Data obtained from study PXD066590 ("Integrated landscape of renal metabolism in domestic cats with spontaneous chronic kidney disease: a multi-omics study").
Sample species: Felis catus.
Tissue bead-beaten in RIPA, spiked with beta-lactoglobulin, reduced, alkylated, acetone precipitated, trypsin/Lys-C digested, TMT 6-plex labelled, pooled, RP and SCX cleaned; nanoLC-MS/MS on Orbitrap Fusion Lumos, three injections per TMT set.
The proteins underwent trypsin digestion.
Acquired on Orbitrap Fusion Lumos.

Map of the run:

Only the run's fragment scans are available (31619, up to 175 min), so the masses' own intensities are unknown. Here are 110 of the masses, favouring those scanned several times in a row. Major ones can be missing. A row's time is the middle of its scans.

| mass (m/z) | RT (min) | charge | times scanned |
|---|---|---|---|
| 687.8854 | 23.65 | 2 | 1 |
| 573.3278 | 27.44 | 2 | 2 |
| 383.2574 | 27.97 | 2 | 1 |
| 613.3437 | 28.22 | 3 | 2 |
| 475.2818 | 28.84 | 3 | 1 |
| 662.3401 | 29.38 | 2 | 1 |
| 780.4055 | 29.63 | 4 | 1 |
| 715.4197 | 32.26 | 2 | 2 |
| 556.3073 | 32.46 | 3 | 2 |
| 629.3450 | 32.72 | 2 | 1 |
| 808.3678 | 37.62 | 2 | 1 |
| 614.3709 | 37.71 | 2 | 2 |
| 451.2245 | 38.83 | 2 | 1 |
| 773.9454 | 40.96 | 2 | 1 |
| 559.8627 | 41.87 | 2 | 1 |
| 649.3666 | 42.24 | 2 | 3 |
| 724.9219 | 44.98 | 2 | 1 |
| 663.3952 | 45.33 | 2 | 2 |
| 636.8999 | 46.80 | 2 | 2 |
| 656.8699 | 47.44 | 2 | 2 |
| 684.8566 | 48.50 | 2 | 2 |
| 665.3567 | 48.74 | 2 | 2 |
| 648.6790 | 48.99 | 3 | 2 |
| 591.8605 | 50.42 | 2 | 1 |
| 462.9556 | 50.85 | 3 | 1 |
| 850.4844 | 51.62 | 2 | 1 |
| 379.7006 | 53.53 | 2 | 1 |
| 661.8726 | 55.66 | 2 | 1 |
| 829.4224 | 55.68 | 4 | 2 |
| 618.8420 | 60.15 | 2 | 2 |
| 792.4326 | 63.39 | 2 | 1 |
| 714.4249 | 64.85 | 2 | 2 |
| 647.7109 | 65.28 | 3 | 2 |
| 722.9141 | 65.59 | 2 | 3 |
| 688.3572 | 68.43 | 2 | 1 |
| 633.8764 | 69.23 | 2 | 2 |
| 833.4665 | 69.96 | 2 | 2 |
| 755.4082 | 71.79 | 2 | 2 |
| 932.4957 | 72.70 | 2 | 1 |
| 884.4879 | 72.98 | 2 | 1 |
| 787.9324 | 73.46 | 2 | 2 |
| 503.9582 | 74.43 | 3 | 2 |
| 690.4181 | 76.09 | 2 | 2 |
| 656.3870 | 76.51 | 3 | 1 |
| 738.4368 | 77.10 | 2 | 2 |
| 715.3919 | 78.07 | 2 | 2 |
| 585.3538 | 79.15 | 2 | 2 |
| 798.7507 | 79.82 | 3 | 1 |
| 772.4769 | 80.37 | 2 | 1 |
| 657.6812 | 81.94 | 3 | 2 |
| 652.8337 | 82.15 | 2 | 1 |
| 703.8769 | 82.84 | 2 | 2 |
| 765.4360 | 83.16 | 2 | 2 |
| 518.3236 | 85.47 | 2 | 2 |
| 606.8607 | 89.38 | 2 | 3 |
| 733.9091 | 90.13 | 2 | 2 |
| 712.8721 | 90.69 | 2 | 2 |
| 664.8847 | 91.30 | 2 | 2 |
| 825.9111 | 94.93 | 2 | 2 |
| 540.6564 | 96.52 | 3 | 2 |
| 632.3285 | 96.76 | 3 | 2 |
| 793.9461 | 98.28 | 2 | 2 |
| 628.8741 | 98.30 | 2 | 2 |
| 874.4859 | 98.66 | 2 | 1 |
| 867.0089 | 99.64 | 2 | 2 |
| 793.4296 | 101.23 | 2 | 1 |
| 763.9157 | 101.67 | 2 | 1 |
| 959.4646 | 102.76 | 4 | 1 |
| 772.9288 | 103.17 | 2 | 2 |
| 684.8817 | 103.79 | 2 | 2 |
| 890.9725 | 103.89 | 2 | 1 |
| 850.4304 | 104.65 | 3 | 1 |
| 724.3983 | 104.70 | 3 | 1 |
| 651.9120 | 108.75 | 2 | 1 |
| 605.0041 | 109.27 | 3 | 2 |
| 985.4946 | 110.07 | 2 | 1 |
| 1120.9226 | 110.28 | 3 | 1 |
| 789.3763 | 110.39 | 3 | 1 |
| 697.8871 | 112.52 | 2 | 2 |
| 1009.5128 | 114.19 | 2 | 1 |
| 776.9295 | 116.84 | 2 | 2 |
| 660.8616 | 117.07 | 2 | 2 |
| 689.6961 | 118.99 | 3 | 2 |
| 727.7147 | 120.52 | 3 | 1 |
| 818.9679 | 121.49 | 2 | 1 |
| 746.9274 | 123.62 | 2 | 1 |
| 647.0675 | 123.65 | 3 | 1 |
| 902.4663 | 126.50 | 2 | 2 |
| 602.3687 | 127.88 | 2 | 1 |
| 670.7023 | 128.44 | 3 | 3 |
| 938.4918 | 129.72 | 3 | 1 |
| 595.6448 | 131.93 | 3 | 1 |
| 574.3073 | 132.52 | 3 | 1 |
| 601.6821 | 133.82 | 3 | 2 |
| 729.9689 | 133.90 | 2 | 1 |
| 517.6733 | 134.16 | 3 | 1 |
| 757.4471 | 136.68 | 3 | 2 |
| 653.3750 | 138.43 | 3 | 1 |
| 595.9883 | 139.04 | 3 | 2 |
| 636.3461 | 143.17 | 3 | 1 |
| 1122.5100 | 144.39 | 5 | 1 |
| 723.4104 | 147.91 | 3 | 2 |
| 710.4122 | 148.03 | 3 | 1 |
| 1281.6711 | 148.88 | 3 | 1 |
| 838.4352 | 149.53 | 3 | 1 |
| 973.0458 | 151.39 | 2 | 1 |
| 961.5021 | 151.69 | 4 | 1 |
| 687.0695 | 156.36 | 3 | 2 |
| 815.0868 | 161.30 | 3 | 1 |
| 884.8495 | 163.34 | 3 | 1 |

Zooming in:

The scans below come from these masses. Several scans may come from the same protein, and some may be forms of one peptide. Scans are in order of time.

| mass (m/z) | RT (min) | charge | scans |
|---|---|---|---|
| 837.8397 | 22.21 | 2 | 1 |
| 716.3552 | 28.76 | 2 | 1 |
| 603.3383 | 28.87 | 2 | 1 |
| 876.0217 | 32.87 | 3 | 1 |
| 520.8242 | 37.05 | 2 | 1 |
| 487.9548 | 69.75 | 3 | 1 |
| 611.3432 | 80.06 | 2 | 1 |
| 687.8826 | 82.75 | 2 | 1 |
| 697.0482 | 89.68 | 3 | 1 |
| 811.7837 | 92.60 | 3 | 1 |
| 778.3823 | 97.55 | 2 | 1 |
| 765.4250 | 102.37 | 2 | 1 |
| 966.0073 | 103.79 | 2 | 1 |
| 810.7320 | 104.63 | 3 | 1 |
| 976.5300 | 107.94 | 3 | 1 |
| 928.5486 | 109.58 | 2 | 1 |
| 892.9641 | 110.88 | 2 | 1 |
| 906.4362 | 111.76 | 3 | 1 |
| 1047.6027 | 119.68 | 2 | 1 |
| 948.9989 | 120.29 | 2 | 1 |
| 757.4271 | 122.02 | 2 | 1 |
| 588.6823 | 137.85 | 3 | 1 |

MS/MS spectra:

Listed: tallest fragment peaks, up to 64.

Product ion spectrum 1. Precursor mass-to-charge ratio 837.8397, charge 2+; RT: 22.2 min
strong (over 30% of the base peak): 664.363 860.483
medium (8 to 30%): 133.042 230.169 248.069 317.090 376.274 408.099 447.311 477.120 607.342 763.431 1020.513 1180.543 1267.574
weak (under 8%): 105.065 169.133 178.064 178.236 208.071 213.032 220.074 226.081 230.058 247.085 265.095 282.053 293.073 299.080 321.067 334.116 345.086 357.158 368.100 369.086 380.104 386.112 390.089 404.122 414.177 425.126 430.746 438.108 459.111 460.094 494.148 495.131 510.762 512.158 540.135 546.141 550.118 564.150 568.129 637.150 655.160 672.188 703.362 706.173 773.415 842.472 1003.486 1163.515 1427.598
Best match: SC[Carbamidomethyl]C[Carbamidomethyl]SC[Carbamidomethyl]C[Carbamidomethyl]PVGC[Carbamidomethyl]AK[TMT6plex]
P(correct): 99%
Source protein: Metallothionein (A0ABI7W1D8)
Identified fragments: {"imm C(cam)": 133.042, "a2": 220.074, "b2-H2O": 230.058, "cleaved tag": 230.169, "b2": 248.069, "C[Carbamidomethyl]C[Carbamidomethyl]-CO internal": 293.073, "C[Carbamidomethyl]C[Carbamidomethyl] internal": 321.067, "C[Carbamidomethyl]PV internal": 357.158, "y1": 376.274, "a3": 380.104, "b3-H2O": 390.089, "b3": 408.099, "C[Carbamidomethyl]PVG internal": 414.177, "y6++": 430.746, "y2": 447.311, "b4-H2O": 477.120, "b4": 495.131, "y7++": 510.762, "C[Carbamidomethyl]C[Carbamidomethyl]SC[Carbamidomethyl] internal": 568.129, "y3": 607.342, "b5-H2O": 637.150, "b5": 655.160, "y4": 664.363, "y5": 763.431, "y6": 860.483, "y7-NH3": 1003.486, "y7": 1020.513, "y8-NH3": 1163.515, "y8": 1180.543, "y9": 1267.574, "y10": 1427.598}

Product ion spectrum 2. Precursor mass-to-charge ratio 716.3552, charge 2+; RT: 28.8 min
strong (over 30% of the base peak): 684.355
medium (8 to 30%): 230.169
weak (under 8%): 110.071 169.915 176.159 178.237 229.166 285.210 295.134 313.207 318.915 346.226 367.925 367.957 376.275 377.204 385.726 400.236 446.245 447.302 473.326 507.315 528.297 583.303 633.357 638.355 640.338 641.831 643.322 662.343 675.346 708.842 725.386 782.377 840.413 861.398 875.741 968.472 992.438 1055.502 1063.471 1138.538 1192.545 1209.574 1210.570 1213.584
Best match: [TMT6plex]-M[Oxidation]SQDSMMK[TMT6plex]
P(correct): 90%
Source protein: PID domain-containing protein (DAB2, A0ABI8A4X8)
Identified fragments: {"cleaved tag": 230.169, "y1": 376.275, "b1": 377.204, "b2-CH4SO": 400.236, "y2": 507.315, "b3-CH4SO": 528.297, "y3": 638.355, "b4-CH4SO": 643.322, "p-CH4SO++": 684.355, "y4": 725.386, "y5": 840.413, "b6-CH4SO": 861.398, "y6": 968.472, "b7-CH4SO": 992.438, "y7": 1055.502}

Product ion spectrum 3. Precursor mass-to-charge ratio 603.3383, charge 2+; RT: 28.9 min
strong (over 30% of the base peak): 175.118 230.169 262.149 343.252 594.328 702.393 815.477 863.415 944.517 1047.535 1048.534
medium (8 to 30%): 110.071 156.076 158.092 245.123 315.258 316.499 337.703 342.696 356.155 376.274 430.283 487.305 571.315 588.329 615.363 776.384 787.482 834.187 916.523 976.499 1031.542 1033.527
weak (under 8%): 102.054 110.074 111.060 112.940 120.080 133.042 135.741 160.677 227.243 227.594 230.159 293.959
Best match: [TMT6plex]-ISGQSLESR
P(correct): 99%
Source protein: Peroxisomal bifunctional enzyme (EHHADH, A0ABI8A615)
Identified fragments: {"imm E": 102.054, "y1-NH3": 158.092, "y1": 175.118, "cleaved tag": 230.169, "y2-NH3": 245.123, "y2": 262.149, "a1": 315.258, "b1": 343.252, "b2": 430.283, "b3": 487.305, "p-H2O++": 594.328, "b4": 615.363, "b5": 702.393, "y7": 776.384, "a6": 787.482, "b6": 815.477, "y8": 863.415, "a7": 916.523, "b7": 944.517, "b8": 1031.542}

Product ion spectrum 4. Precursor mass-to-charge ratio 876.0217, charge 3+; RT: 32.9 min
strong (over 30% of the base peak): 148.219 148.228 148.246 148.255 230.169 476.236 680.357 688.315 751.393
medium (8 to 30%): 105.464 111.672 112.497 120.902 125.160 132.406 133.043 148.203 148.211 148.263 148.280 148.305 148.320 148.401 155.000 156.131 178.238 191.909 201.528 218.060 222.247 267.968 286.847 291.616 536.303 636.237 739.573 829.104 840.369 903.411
Best match: [TMT6plex]-MDPDC[Carbamidomethyl]SC[Carbamidomethyl]ATGGSC[Carbamidomethyl]SC[Carbamidomethyl]AGSC[Carbamidomethyl]K[TMT6plex]
P(correct): 90%
Source protein: Metallothionein (A0ABI7W1D8)
Identified fragments: {"imm C(cam)": 133.043, "cleaved tag": 230.169, "b2": 476.236, "y2": 536.303, "y4": 680.357, "b4": 688.315, "y5": 751.393}

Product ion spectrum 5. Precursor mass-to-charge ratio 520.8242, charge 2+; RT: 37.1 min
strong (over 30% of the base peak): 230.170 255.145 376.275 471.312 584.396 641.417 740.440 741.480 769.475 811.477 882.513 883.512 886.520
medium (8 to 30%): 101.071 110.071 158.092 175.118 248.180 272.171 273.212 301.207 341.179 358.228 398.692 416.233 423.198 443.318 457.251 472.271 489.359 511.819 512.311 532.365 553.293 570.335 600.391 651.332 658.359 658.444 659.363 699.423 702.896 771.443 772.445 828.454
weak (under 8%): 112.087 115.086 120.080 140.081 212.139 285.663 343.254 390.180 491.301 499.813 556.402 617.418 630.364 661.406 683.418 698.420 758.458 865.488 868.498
Best match: [TMT6plex]-AGLLGQPR
P(correct): 99%
Source protein: Tim10-like domain-containing protein (A0ABI7XZQ9)
Identified fragments: {"imm Q": 101.071, "imm R-NH3": 112.087, "y1-NH3": 158.092, "y1": 175.118, "cleaved tag": 230.170, "y2-NH3": 255.145, "y2": 272.171, "a1": 273.212, "b1": 301.207, "b2": 358.228, "a3": 443.318, "y4": 457.251, "b3": 471.312, "p-H2O++": 511.819, "p-NH3++": 512.311, "a4": 556.402, "y5": 570.335, "b4": 584.396, "b5": 641.417, "y6": 683.418, "y7": 740.440, "a6": 741.480, "b6": 769.475}

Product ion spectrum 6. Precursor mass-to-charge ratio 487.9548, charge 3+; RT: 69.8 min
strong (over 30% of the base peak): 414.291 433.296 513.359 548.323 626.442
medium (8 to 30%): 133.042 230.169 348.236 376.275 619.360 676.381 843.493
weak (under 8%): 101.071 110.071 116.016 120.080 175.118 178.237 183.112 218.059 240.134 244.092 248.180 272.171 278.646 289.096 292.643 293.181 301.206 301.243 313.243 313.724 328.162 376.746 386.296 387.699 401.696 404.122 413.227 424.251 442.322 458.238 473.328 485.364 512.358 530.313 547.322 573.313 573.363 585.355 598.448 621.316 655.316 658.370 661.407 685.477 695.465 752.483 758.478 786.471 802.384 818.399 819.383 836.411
Best match: [TMT6plex]-AIVIC[Carbamidomethyl]GADGK[TMT6plex]
P(correct): 99%
Source protein: Peroxisomal bifunctional enzyme (EHHADH, A0ABI8A615)
Identified fragments: {"imm C(cam)": 133.042, "C[Carbamidomethyl]G internal": 218.059, "cleaved tag": 230.169, "GAD internal": 244.092, "C[Carbamidomethyl]GA internal": 289.096, "b1": 301.206, "y1": 376.275, "a2": 386.296, "C[Carbamidomethyl]GAD internal": 404.122, "b2": 414.291, "y2": 433.296, "a3": 485.364, "b3": 513.359, "y3-H2O": 530.313, "y3": 548.323, "a4": 598.448, "y4": 619.360, "b4": 626.442, "y5-H2O": 658.370, "y5": 676.381, "a5": 758.478, "b5": 786.471, "y6-H2O": 818.399, "y6-NH3": 819.383, "y6": 836.411, "b6": 843.493}

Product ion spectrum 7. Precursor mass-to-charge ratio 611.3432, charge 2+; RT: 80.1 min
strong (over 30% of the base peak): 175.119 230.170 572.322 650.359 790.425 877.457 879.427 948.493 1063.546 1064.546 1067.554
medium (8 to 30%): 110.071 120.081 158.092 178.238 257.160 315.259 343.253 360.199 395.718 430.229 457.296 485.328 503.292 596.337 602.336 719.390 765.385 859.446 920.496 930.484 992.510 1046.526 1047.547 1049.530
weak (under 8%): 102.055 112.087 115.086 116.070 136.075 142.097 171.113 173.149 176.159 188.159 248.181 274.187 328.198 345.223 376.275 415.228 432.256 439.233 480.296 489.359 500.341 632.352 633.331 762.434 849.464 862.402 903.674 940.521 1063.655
Best match: [TMT6plex]-LNDFASAVR
P(correct): 99%
Source protein: Cytochrome c oxidase subunit 5A, mitochondrial (COX5A, A0ABI7ZZN3)
Identified fragments: {"imm R-NH3": 112.087, "imm F": 120.081, "y1-NH3": 158.092, "AV internal": 171.113, "y1": 175.119, "cleaved tag": 230.170, "y2-NH3": 257.160, "y2": 274.187, "a1": 315.259, "y3-NH3": 328.198, "b1": 343.253, "y3": 345.223, "y4-NH3": 415.228, "y4": 432.256, "b2": 457.296, "y5": 503.292, "b3": 572.322, "p-H2O++": 602.336, "y6-H2O": 632.352, "y6-NH3": 633.331, "y6": 650.359, "b4": 719.390, "a5": 762.434, "y7": 765.385, "b5": 790.425, "a6": 849.464, "b6-H2O": 859.446, "y8-NH3": 862.402, "b6": 877.457, "y8": 879.427, "a7": 920.496, "b7-H2O": 930.484, "b7": 948.493}

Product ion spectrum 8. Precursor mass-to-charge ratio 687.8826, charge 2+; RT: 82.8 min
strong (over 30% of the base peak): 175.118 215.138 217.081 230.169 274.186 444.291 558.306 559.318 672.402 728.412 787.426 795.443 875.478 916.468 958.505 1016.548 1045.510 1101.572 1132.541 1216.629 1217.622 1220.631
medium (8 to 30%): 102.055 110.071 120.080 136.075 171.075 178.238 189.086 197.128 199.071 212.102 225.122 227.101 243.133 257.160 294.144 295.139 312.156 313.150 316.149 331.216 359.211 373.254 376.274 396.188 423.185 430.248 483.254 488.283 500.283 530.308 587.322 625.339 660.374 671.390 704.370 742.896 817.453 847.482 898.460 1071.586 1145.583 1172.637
Best match: [TMT6plex]-EAQIGFPEVR
P(correct): 99%
Source protein: Peroxisomal bifunctional enzyme (EHHADH, A0ABI8A615)
Identified fragments: {"imm E": 102.055, "imm F": 120.080, "y1": 175.118, "cleaved tag": 230.169, "y2-NH3": 257.160, "y2": 274.186, "a1": 331.216, "b1": 359.211, "b2": 430.248, "y4-NH3": 483.254, "y4": 500.283, "a3": 530.308, "b3": 558.306, "b4": 671.390, "y6": 704.370, "b5": 728.412, "y7": 817.453, "a6": 847.482, "b6": 875.478, "y9": 1016.548, "b8": 1101.572}

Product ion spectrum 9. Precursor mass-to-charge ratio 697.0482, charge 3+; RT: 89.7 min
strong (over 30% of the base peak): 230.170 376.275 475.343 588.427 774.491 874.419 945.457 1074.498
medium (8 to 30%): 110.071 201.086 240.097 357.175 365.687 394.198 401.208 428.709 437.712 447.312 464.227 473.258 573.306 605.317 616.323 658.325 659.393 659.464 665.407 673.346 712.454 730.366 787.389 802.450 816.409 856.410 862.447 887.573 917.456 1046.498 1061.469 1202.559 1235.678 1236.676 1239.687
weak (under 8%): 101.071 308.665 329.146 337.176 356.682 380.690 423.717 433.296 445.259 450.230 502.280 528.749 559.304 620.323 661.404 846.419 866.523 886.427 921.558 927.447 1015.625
Best match: [TMT6plex]-AGSGGGGGGSAEQLDALVK[TMT6plex]
P(correct): 99%
Source protein: Glutaredoxin 5 (GLRX5, A0ABI7XGU3)
Identified fragments: {"imm Q": 101.071, "AE internal": 201.086, "cleaved tag": 230.170, "AEQ internal": 329.146, "QLD internal": 357.175, "y1": 376.275, "b3": 445.259, "y2": 475.343, "b4": 502.280, "b5": 559.304, "y3": 588.427, "b6": 616.323, "y4": 659.464, "b7": 673.346, "b8": 730.366, "y5": 774.491, "b9": 787.389, "a10": 846.419, "b10-H2O": 856.410, "b10": 874.419, "y6": 887.573, "a11": 917.456, "b11-H2O": 927.447, "b11": 945.457, "y7": 1015.625, "a12": 1046.498, "b12": 1074.498, "b13": 1202.559}

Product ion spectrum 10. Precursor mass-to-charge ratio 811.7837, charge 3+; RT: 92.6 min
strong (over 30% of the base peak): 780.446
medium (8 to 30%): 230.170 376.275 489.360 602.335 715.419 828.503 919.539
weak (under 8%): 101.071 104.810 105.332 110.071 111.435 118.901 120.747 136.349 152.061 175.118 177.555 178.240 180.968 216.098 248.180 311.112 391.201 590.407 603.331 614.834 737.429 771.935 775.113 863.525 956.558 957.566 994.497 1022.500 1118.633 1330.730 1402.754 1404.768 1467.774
Best match: [TMT6plex]-TAAELLQSQGSQAGGSQTLK[TMT6plex]
P(correct): 99%
Source protein: a variant or close relative of Septin 11 (SEPTIN11, A0ABI8A0Q8)
Identified fragments: {"imm Q": 101.071, "cleaved tag": 230.170, "y1": 376.275, "y2": 489.360, "y3": 590.407, "b4": 602.335, "y10++": 603.331, "b5": 715.419, "b6": 828.503, "y7": 919.539, "b7": 956.558, "y9": 1118.633}

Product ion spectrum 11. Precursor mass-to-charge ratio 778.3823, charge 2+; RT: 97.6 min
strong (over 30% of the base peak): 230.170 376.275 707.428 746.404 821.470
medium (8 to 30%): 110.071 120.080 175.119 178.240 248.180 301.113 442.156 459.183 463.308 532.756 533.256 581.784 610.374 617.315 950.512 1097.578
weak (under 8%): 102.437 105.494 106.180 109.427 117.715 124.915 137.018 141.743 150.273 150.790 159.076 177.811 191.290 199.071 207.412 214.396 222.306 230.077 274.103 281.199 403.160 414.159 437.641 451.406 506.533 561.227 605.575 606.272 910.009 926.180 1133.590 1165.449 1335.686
Best match: SADNAFENPFSK[TMT6plex]
P(correct): 99%
Source protein: PID domain-containing protein (DAB2, A0ABI8A4X8)
Identified fragments: {"imm F": 120.080, "b2": 159.076, "DN internal": 230.077, "cleaved tag": 230.170, "b3": 274.103, "ADN internal": 301.113, "y1": 376.275, "b5-NH3": 442.156, "b5": 459.183, "y2": 463.308, "y3": 610.374, "y4": 707.428, "y5": 821.470, "y6": 950.512, "y7": 1097.578}

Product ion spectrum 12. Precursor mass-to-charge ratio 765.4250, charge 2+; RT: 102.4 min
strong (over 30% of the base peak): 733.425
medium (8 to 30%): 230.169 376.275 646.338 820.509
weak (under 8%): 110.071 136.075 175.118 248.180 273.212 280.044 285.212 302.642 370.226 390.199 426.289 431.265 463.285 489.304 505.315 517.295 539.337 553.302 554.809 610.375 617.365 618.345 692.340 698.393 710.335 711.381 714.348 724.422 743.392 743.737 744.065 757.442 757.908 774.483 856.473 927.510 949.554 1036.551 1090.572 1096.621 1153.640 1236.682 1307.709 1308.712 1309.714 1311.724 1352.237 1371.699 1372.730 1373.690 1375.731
Best match: [TMT6plex]-M[Oxidation]GFEPLAYK[TMT6plex]
P(correct): 99%
Source protein: 4-hydroxyphenylpyruvate dioxygenase (HPD, A0ABI7Z1G3)
Identified fragments: {"imm Y": 136.075, "cleaved tag": 230.169, "b2-CH4SO": 370.226, "y1": 376.275, "b3-CH4SO": 517.295, "y2": 539.337, "a3": 553.302, "y3": 610.375, "b4-CH4SO": 646.338, "b4": 710.335, "p-CH4SO++": 733.425, "b5-CH4SO": 743.392, "y5": 820.509, "b6-CH4SO": 856.473, "b7-CH4SO": 927.510, "y6": 949.554, "b8-CH4SO": 1090.572, "y7": 1096.621, "y8": 1153.640}

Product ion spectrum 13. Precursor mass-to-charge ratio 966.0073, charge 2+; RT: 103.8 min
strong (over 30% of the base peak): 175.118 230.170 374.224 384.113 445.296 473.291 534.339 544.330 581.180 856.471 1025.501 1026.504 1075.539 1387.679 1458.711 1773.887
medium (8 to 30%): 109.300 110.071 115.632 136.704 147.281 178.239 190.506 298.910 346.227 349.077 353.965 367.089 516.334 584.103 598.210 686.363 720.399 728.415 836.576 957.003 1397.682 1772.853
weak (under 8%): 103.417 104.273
Best match: [TMT6plex]-GSVAPSQPEEADVFLR
P(correct): 99%
Source protein: AP2-associated protein kinase 1 (AAK1, A0ABI7ZE85)
Identified fragments: {"y1": 175.118, "cleaved tag": 230.170, "a2": 346.227, "b2": 374.224, "a3": 445.296, "b3": 473.291, "a4": 516.334, "y4": 534.339, "b4": 544.330, "y6": 720.399, "b6": 728.415, "b7": 856.471, "p-H2O++": 957.003, "y9": 1075.539, "y12": 1387.679, "b12": 1397.682, "y13": 1458.711}

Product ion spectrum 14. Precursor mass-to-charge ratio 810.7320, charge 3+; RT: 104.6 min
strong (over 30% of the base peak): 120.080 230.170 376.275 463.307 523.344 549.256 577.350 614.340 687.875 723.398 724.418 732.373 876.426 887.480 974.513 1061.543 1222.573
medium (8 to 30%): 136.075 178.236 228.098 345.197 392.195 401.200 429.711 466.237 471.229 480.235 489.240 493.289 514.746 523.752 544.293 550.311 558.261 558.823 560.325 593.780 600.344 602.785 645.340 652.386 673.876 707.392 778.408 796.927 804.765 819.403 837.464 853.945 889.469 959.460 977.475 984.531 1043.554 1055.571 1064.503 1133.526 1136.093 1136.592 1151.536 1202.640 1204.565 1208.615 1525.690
Best match: [TMT6plex]-GEQTSSGTSSAFSSYFNSK[TMT6plex]
P(correct): 99%
Source protein: PID domain-containing protein (DAB2, A0ABI8A4X8)
Identified fragments: {"imm F": 120.080, "imm Y": 136.075, "cleaved tag": 230.170, "y1": 376.275, "y2": 463.307, "b3": 544.293, "y3-NH3": 560.325, "y3": 577.350, "b4": 645.340, "y4-NH3": 707.392, "y4": 724.418, "b5": 732.373, "b6": 819.403, "b7": 876.426, "y5": 887.480, "b8-H2O": 959.460, "y6": 974.513, "b8": 977.475, "y7": 1061.543, "b9": 1064.503, "b10-H2O": 1133.526, "b10": 1151.536, "b11-H2O": 1204.565, "y8": 1208.615, "b11": 1222.573, "b14-H2O": 1525.690}

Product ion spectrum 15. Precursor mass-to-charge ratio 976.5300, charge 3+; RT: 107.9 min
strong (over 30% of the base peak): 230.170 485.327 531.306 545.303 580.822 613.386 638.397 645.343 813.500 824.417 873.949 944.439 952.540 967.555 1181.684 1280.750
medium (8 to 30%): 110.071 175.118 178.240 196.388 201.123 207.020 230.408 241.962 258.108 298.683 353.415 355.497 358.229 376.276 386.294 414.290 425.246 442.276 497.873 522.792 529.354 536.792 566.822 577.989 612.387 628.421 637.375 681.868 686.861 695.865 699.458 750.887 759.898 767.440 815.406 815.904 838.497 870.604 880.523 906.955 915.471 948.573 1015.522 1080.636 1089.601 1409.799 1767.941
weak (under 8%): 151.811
Best match: [TMT6plex]-AIAQPQNHAETQEVTLSLEPVPVAR
P(correct): 99%
Source protein: Ig-like domain-containing protein (NECTIN2, A0ABI7Y602)
Identified fragments: {"imm H": 110.071, "y1": 175.118, "VT internal": 201.123, "cleaved tag": 230.170, "QE internal": 258.108, "a2": 386.294, "b2": 414.290, "y4-NH3": 425.246, "y4": 442.276, "b3": 485.327, "b8-NH3++": 536.792, "b8++": 545.303, "b9++": 580.822, "b4": 613.386, "y6": 638.397, "b10++": 645.343, "b11-H2O++": 686.861, "b11++": 695.865, "b12-H2O++": 750.887, "b12++": 759.898, "y7": 767.440, "b13-H2O++": 815.406, "b13-NH3++": 815.904, "b13++": 824.417, "b6": 838.497, "b14++": 873.949, "y8": 880.523, "b15-H2O++": 915.471, "b7": 952.540, "y9": 967.555, "b17-H2O++": 1015.522, "y10": 1080.636, "b8": 1089.601, "y11": 1181.684, "y12": 1280.750, "y13": 1409.799, "y16": 1767.941}

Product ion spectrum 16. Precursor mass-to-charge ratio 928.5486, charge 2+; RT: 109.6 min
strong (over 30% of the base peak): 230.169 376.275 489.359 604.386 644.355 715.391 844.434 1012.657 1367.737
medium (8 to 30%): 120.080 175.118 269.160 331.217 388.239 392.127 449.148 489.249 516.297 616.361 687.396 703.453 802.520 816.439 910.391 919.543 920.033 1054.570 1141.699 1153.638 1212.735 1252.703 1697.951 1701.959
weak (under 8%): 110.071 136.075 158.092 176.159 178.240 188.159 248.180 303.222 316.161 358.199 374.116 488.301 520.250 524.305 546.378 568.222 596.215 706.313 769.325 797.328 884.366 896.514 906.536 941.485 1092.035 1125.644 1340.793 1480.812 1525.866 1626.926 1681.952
Best match: [TMT6plex]-TGQQAEPLVVDLK[TMT6plex]
P(correct): 99%
Source protein: PID domain-containing protein (DAB2, A0ABI8A4X8)
Identified fragments: {"cleaved tag": 230.169, "a1": 303.222, "b1": 331.217, "y1": 376.275, "b2": 388.239, "a3": 488.301, "y2": 489.359, "b3": 516.297, "PLVVD internal": 524.305, "y3": 604.386, "a4": 616.361, "b4": 644.355, "a5": 687.396, "y4": 703.453, "b5": 715.391, "y5": 802.520, "a6": 816.439, "b6": 844.434, "p-H2O++": 919.543, "p-NH3++": 920.033, "b7": 941.485, "y7": 1012.657, "b8": 1054.570, "a9": 1125.644, "y8": 1141.699, "b9": 1153.638, "y9": 1212.735, "b10": 1252.703, "y10": 1340.793, "b11": 1367.737, "b12": 1480.812, "y12": 1525.866}

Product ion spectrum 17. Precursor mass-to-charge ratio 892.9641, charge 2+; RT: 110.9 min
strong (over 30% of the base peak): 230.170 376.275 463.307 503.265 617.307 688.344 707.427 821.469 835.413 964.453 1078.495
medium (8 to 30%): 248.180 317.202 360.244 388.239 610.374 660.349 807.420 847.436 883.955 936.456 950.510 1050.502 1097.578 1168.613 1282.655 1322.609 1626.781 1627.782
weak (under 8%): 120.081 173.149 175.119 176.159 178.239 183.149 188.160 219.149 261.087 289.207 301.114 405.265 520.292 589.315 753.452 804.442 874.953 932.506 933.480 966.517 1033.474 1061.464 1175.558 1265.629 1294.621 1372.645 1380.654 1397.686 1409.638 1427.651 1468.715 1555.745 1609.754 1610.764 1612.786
Compared with scan 11, the neutral mass is about 229.16 Da heavier. Shared peaks include scan 11's y1, y2, y3, y4, y5, y6 and y7. Moved by the same mass: that scan's b2 to 388.239, b3 to 503.265, b5 to 688.344.
Best match: [TMT6plex]-SADNAFENPFSK[TMT6plex]
P(correct): 99%
Source protein: PID domain-containing protein (DAB2, A0ABI8A4X8)
Identified fragments: {"imm F": 120.081, "cleaved tag": 230.170, "a1": 289.207, "ADN internal": 301.114, "b1": 317.202, "a2": 360.244, "y1": 376.275, "b2": 388.239, "y2": 463.307, "b3": 503.265, "a4": 589.315, "y3": 610.374, "b4": 617.307, "a5": 660.349, "b5": 688.344, "y4": 707.427, "y5-NH3": 804.442, "a6": 807.420, "y5": 821.469, "b6": 835.413, "p-H2O++": 883.955, "y6-H2O": 932.506, "y6-NH3": 933.480, "a7": 936.456, "y6": 950.510, "b7": 964.453, "a8": 1050.502, "b8-NH3": 1061.464, "b8": 1078.495, "y7": 1097.578, "y8": 1168.613, "b9": 1175.558, "y9-NH3": 1265.629, "y9": 1282.655, "a10": 1294.621, "b10": 1322.609, "y10-NH3": 1380.654, "y10": 1397.686, "b11": 1409.638, "y11": 1468.715}

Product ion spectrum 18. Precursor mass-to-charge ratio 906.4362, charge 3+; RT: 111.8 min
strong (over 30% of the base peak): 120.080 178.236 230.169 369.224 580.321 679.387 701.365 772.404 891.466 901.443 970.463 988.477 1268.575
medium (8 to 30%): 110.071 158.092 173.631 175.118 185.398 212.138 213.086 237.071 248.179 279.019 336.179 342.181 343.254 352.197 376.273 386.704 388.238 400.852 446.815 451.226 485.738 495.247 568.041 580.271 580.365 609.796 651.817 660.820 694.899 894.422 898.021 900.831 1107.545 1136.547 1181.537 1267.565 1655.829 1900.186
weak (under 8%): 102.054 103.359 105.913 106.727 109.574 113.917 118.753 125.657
Best match: [TMT6plex]-GTPSEAESFTTLSC[Carbamidomethyl]EPDVPNPPR
P(correct): 99%
Source protein: Fibronectin type-III domain-containing protein (FNDC3A, A0ABI7Z4H6)
Identified fragments: {"imm E": 102.054, "imm F": 120.080, "y1-NH3": 158.092, "y1": 175.118, "PD internal": 213.086, "cleaved tag": 230.169, "y3-NH3": 352.197, "y3": 369.224, "b2": 388.238, "y5": 580.321, "y6": 679.387, "b5": 701.365, "b6": 772.404, "y8": 891.466, "b7": 901.443, "b8-H2O": 970.463, "b8": 988.477, "y11": 1267.565}

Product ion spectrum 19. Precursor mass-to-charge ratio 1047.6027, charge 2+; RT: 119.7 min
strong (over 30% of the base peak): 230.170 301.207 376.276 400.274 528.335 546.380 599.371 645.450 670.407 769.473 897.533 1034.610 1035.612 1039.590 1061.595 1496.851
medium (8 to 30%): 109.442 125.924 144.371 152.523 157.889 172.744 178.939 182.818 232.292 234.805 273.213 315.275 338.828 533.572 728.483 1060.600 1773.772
Best match: [TMT6plex]-AVQAAVQYPYEVGIK[TMT6plex]
P(correct): 99%
Source protein: Peroxisomal bifunctional enzyme (EHHADH, A0ABI8A615)
Identified fragments: {"cleaved tag": 230.170, "a1": 273.213, "b1": 301.207, "y1": 376.276, "b2": 400.274, "b3": 528.335, "y3": 546.380, "b4": 599.371, "y4": 645.450, "b5": 670.407, "b6": 769.473, "b7": 897.533, "y7": 1034.610, "b8": 1060.600, "b8 isotope": 1061.595}

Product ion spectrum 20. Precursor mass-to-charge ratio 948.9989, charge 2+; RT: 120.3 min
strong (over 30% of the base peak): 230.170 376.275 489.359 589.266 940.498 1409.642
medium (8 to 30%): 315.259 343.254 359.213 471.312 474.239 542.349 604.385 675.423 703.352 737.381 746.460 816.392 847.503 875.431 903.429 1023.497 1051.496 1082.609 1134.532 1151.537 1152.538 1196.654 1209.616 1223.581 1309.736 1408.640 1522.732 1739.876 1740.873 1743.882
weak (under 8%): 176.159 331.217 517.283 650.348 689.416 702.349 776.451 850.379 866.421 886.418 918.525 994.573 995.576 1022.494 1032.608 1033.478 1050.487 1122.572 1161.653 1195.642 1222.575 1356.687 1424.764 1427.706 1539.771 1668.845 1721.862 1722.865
Best match: [TMT6plex]-EDDLNSFTAADLK[TMT6plex]
P(correct): 99%
Source protein: Leukotriene A(4) hydrolase (LTA4H, A0ABI7XWI5)
Identified fragments: {"cleaved tag": 230.170, "a1": 331.217, "b1": 359.213, "y1": 376.275, "b2": 474.239, "y2": 489.359, "b3": 589.266, "y3": 604.385, "y4": 675.423, "b4": 702.349, "y5": 746.460, "b5": 816.392, "y6": 847.503, "a6": 875.431, "b6": 903.429, "y7": 994.573, "a7": 1022.494, "b7": 1050.487, "b8": 1151.537, "b8 isotope": 1152.538, "y9": 1195.642, "b9": 1222.575, "b9 isotope": 1223.581, "b11": 1408.640}

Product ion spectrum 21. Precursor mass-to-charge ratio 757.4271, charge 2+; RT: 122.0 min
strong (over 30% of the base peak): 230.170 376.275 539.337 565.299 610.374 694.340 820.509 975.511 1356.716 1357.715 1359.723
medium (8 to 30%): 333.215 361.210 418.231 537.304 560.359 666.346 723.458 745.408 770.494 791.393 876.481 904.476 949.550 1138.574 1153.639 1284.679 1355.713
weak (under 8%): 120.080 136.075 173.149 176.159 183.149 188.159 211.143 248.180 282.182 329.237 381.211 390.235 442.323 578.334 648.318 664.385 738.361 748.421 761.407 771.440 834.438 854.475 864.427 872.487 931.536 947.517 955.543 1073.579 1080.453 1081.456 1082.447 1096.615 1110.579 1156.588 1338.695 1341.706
Against scan 12, the neutral mass is about 16.00 Da lighter. Recurring here: scan 12's y1, y2, y3, y5, y6, y7 and y8. Moved by the same mass: that scan's b4 to 694.340.
Best match: [TMT6plex]-MGFEPLAYK[TMT6plex]
P(correct): 99%
Source protein: 4-hydroxyphenylpyruvate dioxygenase (HPD, A0ABI7Z1G3)
Identified fragments: {"imm F": 120.080, "imm Y": 136.075, "PL-CO internal": 183.149, "PL internal": 211.143, "cleaved tag": 230.170, "PLA internal": 282.182, "a1": 333.215, "b1": 361.210, "y1": 376.275, "a2": 390.235, "b2": 418.231, "a3": 537.304, "y2": 539.337, "b3": 565.299, "y3": 610.374, "a4": 666.346, "b4": 694.340, "y4": 723.458, "p-H2O++": 748.421, "b5": 791.393, "y5": 820.509, "a6": 876.481, "b6": 904.476, "y6-H2O": 931.536, "a7": 947.517, "y6": 949.550, "b7": 975.511, "y7": 1096.615, "a8": 1110.579, "b8": 1138.574, "y8": 1153.639}

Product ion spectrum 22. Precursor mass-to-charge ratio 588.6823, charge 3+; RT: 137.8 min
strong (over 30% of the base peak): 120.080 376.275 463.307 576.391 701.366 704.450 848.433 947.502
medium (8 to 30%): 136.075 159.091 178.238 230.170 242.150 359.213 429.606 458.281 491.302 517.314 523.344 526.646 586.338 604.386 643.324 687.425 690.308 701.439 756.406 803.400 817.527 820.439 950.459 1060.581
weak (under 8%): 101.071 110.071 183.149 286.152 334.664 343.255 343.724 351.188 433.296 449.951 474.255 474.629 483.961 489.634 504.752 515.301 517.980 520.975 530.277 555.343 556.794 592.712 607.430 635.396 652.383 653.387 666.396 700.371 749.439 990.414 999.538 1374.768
Best match: [TMT6plex]-EVGADFVLQISK[TMT6plex]
P(correct): 99%
Source protein: Sorbitol dehydrogenase (SORD, A0ABI8A7R5)
Identified fragments: {"imm Q": 101.071, "imm F": 120.080, "cleaved tag": 230.170, "LQ internal": 242.150, "y4-H2O++": 343.724, "b1": 359.213, "y1": 376.275, "b2": 458.281, "y2": 463.307, "b3": 515.301, "y3": 576.391, "b4": 586.338, "y4-NH3": 687.425, "b5": 701.366, "y4": 704.450, "y5": 817.527, "a6": 820.439, "b6": 848.433, "b7": 947.502, "b8": 1060.581}

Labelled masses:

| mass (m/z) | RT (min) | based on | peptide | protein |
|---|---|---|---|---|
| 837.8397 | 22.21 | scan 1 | SC[Carbamidomethyl]C[Carbamidomethyl]SC[Carbamidomethyl]C[Carbamidomethyl]PVGC[Carbamidomethyl]AK[TMT6plex] | Metallothionein (A0ABI7W1D8) |
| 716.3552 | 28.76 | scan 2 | [TMT6plex]-M[Oxidation]SQDSMMK[TMT6plex] | DAB2 |
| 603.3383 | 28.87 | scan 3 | [TMT6plex]-ISGQSLESR | EHHADH |
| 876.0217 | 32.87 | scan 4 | [TMT6plex]-MDPDC[Carbamidomethyl]SC[Carbamidomethyl]ATGGSC[Carbamidomethyl]SC[Carbamidomethyl]AGSC[Carbamidomethyl]K[TMT6plex] | Metallothionein (A0ABI7W1D8) |
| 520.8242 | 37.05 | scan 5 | [TMT6plex]-AGLLGQPR | Tim10-like domain-containing protein (A0ABI7XZQ9) |
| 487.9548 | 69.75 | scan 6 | [TMT6plex]-AIVIC[Carbamidomethyl]GADGK[TMT6plex] | EHHADH |
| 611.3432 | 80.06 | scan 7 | [TMT6plex]-LNDFASAVR | COX5A |
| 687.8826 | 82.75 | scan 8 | [TMT6plex]-EAQIGFPEVR | EHHADH |
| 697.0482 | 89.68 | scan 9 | [TMT6plex]-AGSGGGGGGSAEQLDALVK[TMT6plex] | GLRX5 |
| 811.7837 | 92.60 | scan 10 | [TMT6plex]-TAAELLQSQGSQAGGSQTLK[TMT6plex] | a variant or close relative of SEPTIN11 |
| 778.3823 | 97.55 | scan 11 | SADNAFENPFSK[TMT6plex] | DAB2 |
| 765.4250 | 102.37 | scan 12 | [TMT6plex]-M[Oxidation]GFEPLAYK[TMT6plex] | HPD |
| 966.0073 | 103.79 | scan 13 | [TMT6plex]-GSVAPSQPEEADVFLR | AAK1 |
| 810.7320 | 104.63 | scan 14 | [TMT6plex]-GEQTSSGTSSAFSSYFNSK[TMT6plex] | DAB2 |
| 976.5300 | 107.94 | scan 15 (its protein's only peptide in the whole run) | [TMT6plex]-AIAQPQNHAETQEVTLSLEPVPVAR | NECTIN2 (rests on one peptide) |
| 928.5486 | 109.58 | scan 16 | [TMT6plex]-TGQQAEPLVVDLK[TMT6plex] | DAB2 |
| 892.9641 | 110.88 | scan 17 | [TMT6plex]-SADNAFENPFSK[TMT6plex] | DAB2 |
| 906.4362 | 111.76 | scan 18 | [TMT6plex]-GTPSEAESFTTLSC[Carbamidomethyl]EPDVPNPPR | FNDC3A |
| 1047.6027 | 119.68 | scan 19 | [TMT6plex]-AVQAAVQYPYEVGIK[TMT6plex] | EHHADH |
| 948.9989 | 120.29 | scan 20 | [TMT6plex]-EDDLNSFTAADLK[TMT6plex] | LTA4H |
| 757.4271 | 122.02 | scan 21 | [TMT6plex]-MGFEPLAYK[TMT6plex] | HPD |
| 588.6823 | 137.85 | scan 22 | [TMT6plex]-EVGADFVLQISK[TMT6plex] | SORD |

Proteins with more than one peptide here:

- Scans 1 and 4: 2 peptides of Metallothionein (A0ABI7W1D8). These scans cover residues 1-20 and 32-43 of its 87 residues.
- Scans 2, 11, 14, 16 and 17: 4 peptides of PID domain-containing protein (DAB2, A0ABI8A4X8). These scans cover residues 68-75, 151-163, 671-689 and 729-740 of its 769 residues.
- Scans 3, 6, 8 and 19: 4 peptides of Peroxisomal bifunctional enzyme (EHHADH, A0ABI8A615). These scans cover residues 130-139, 200-209, 271-279 and 319-333 of its 806 residues.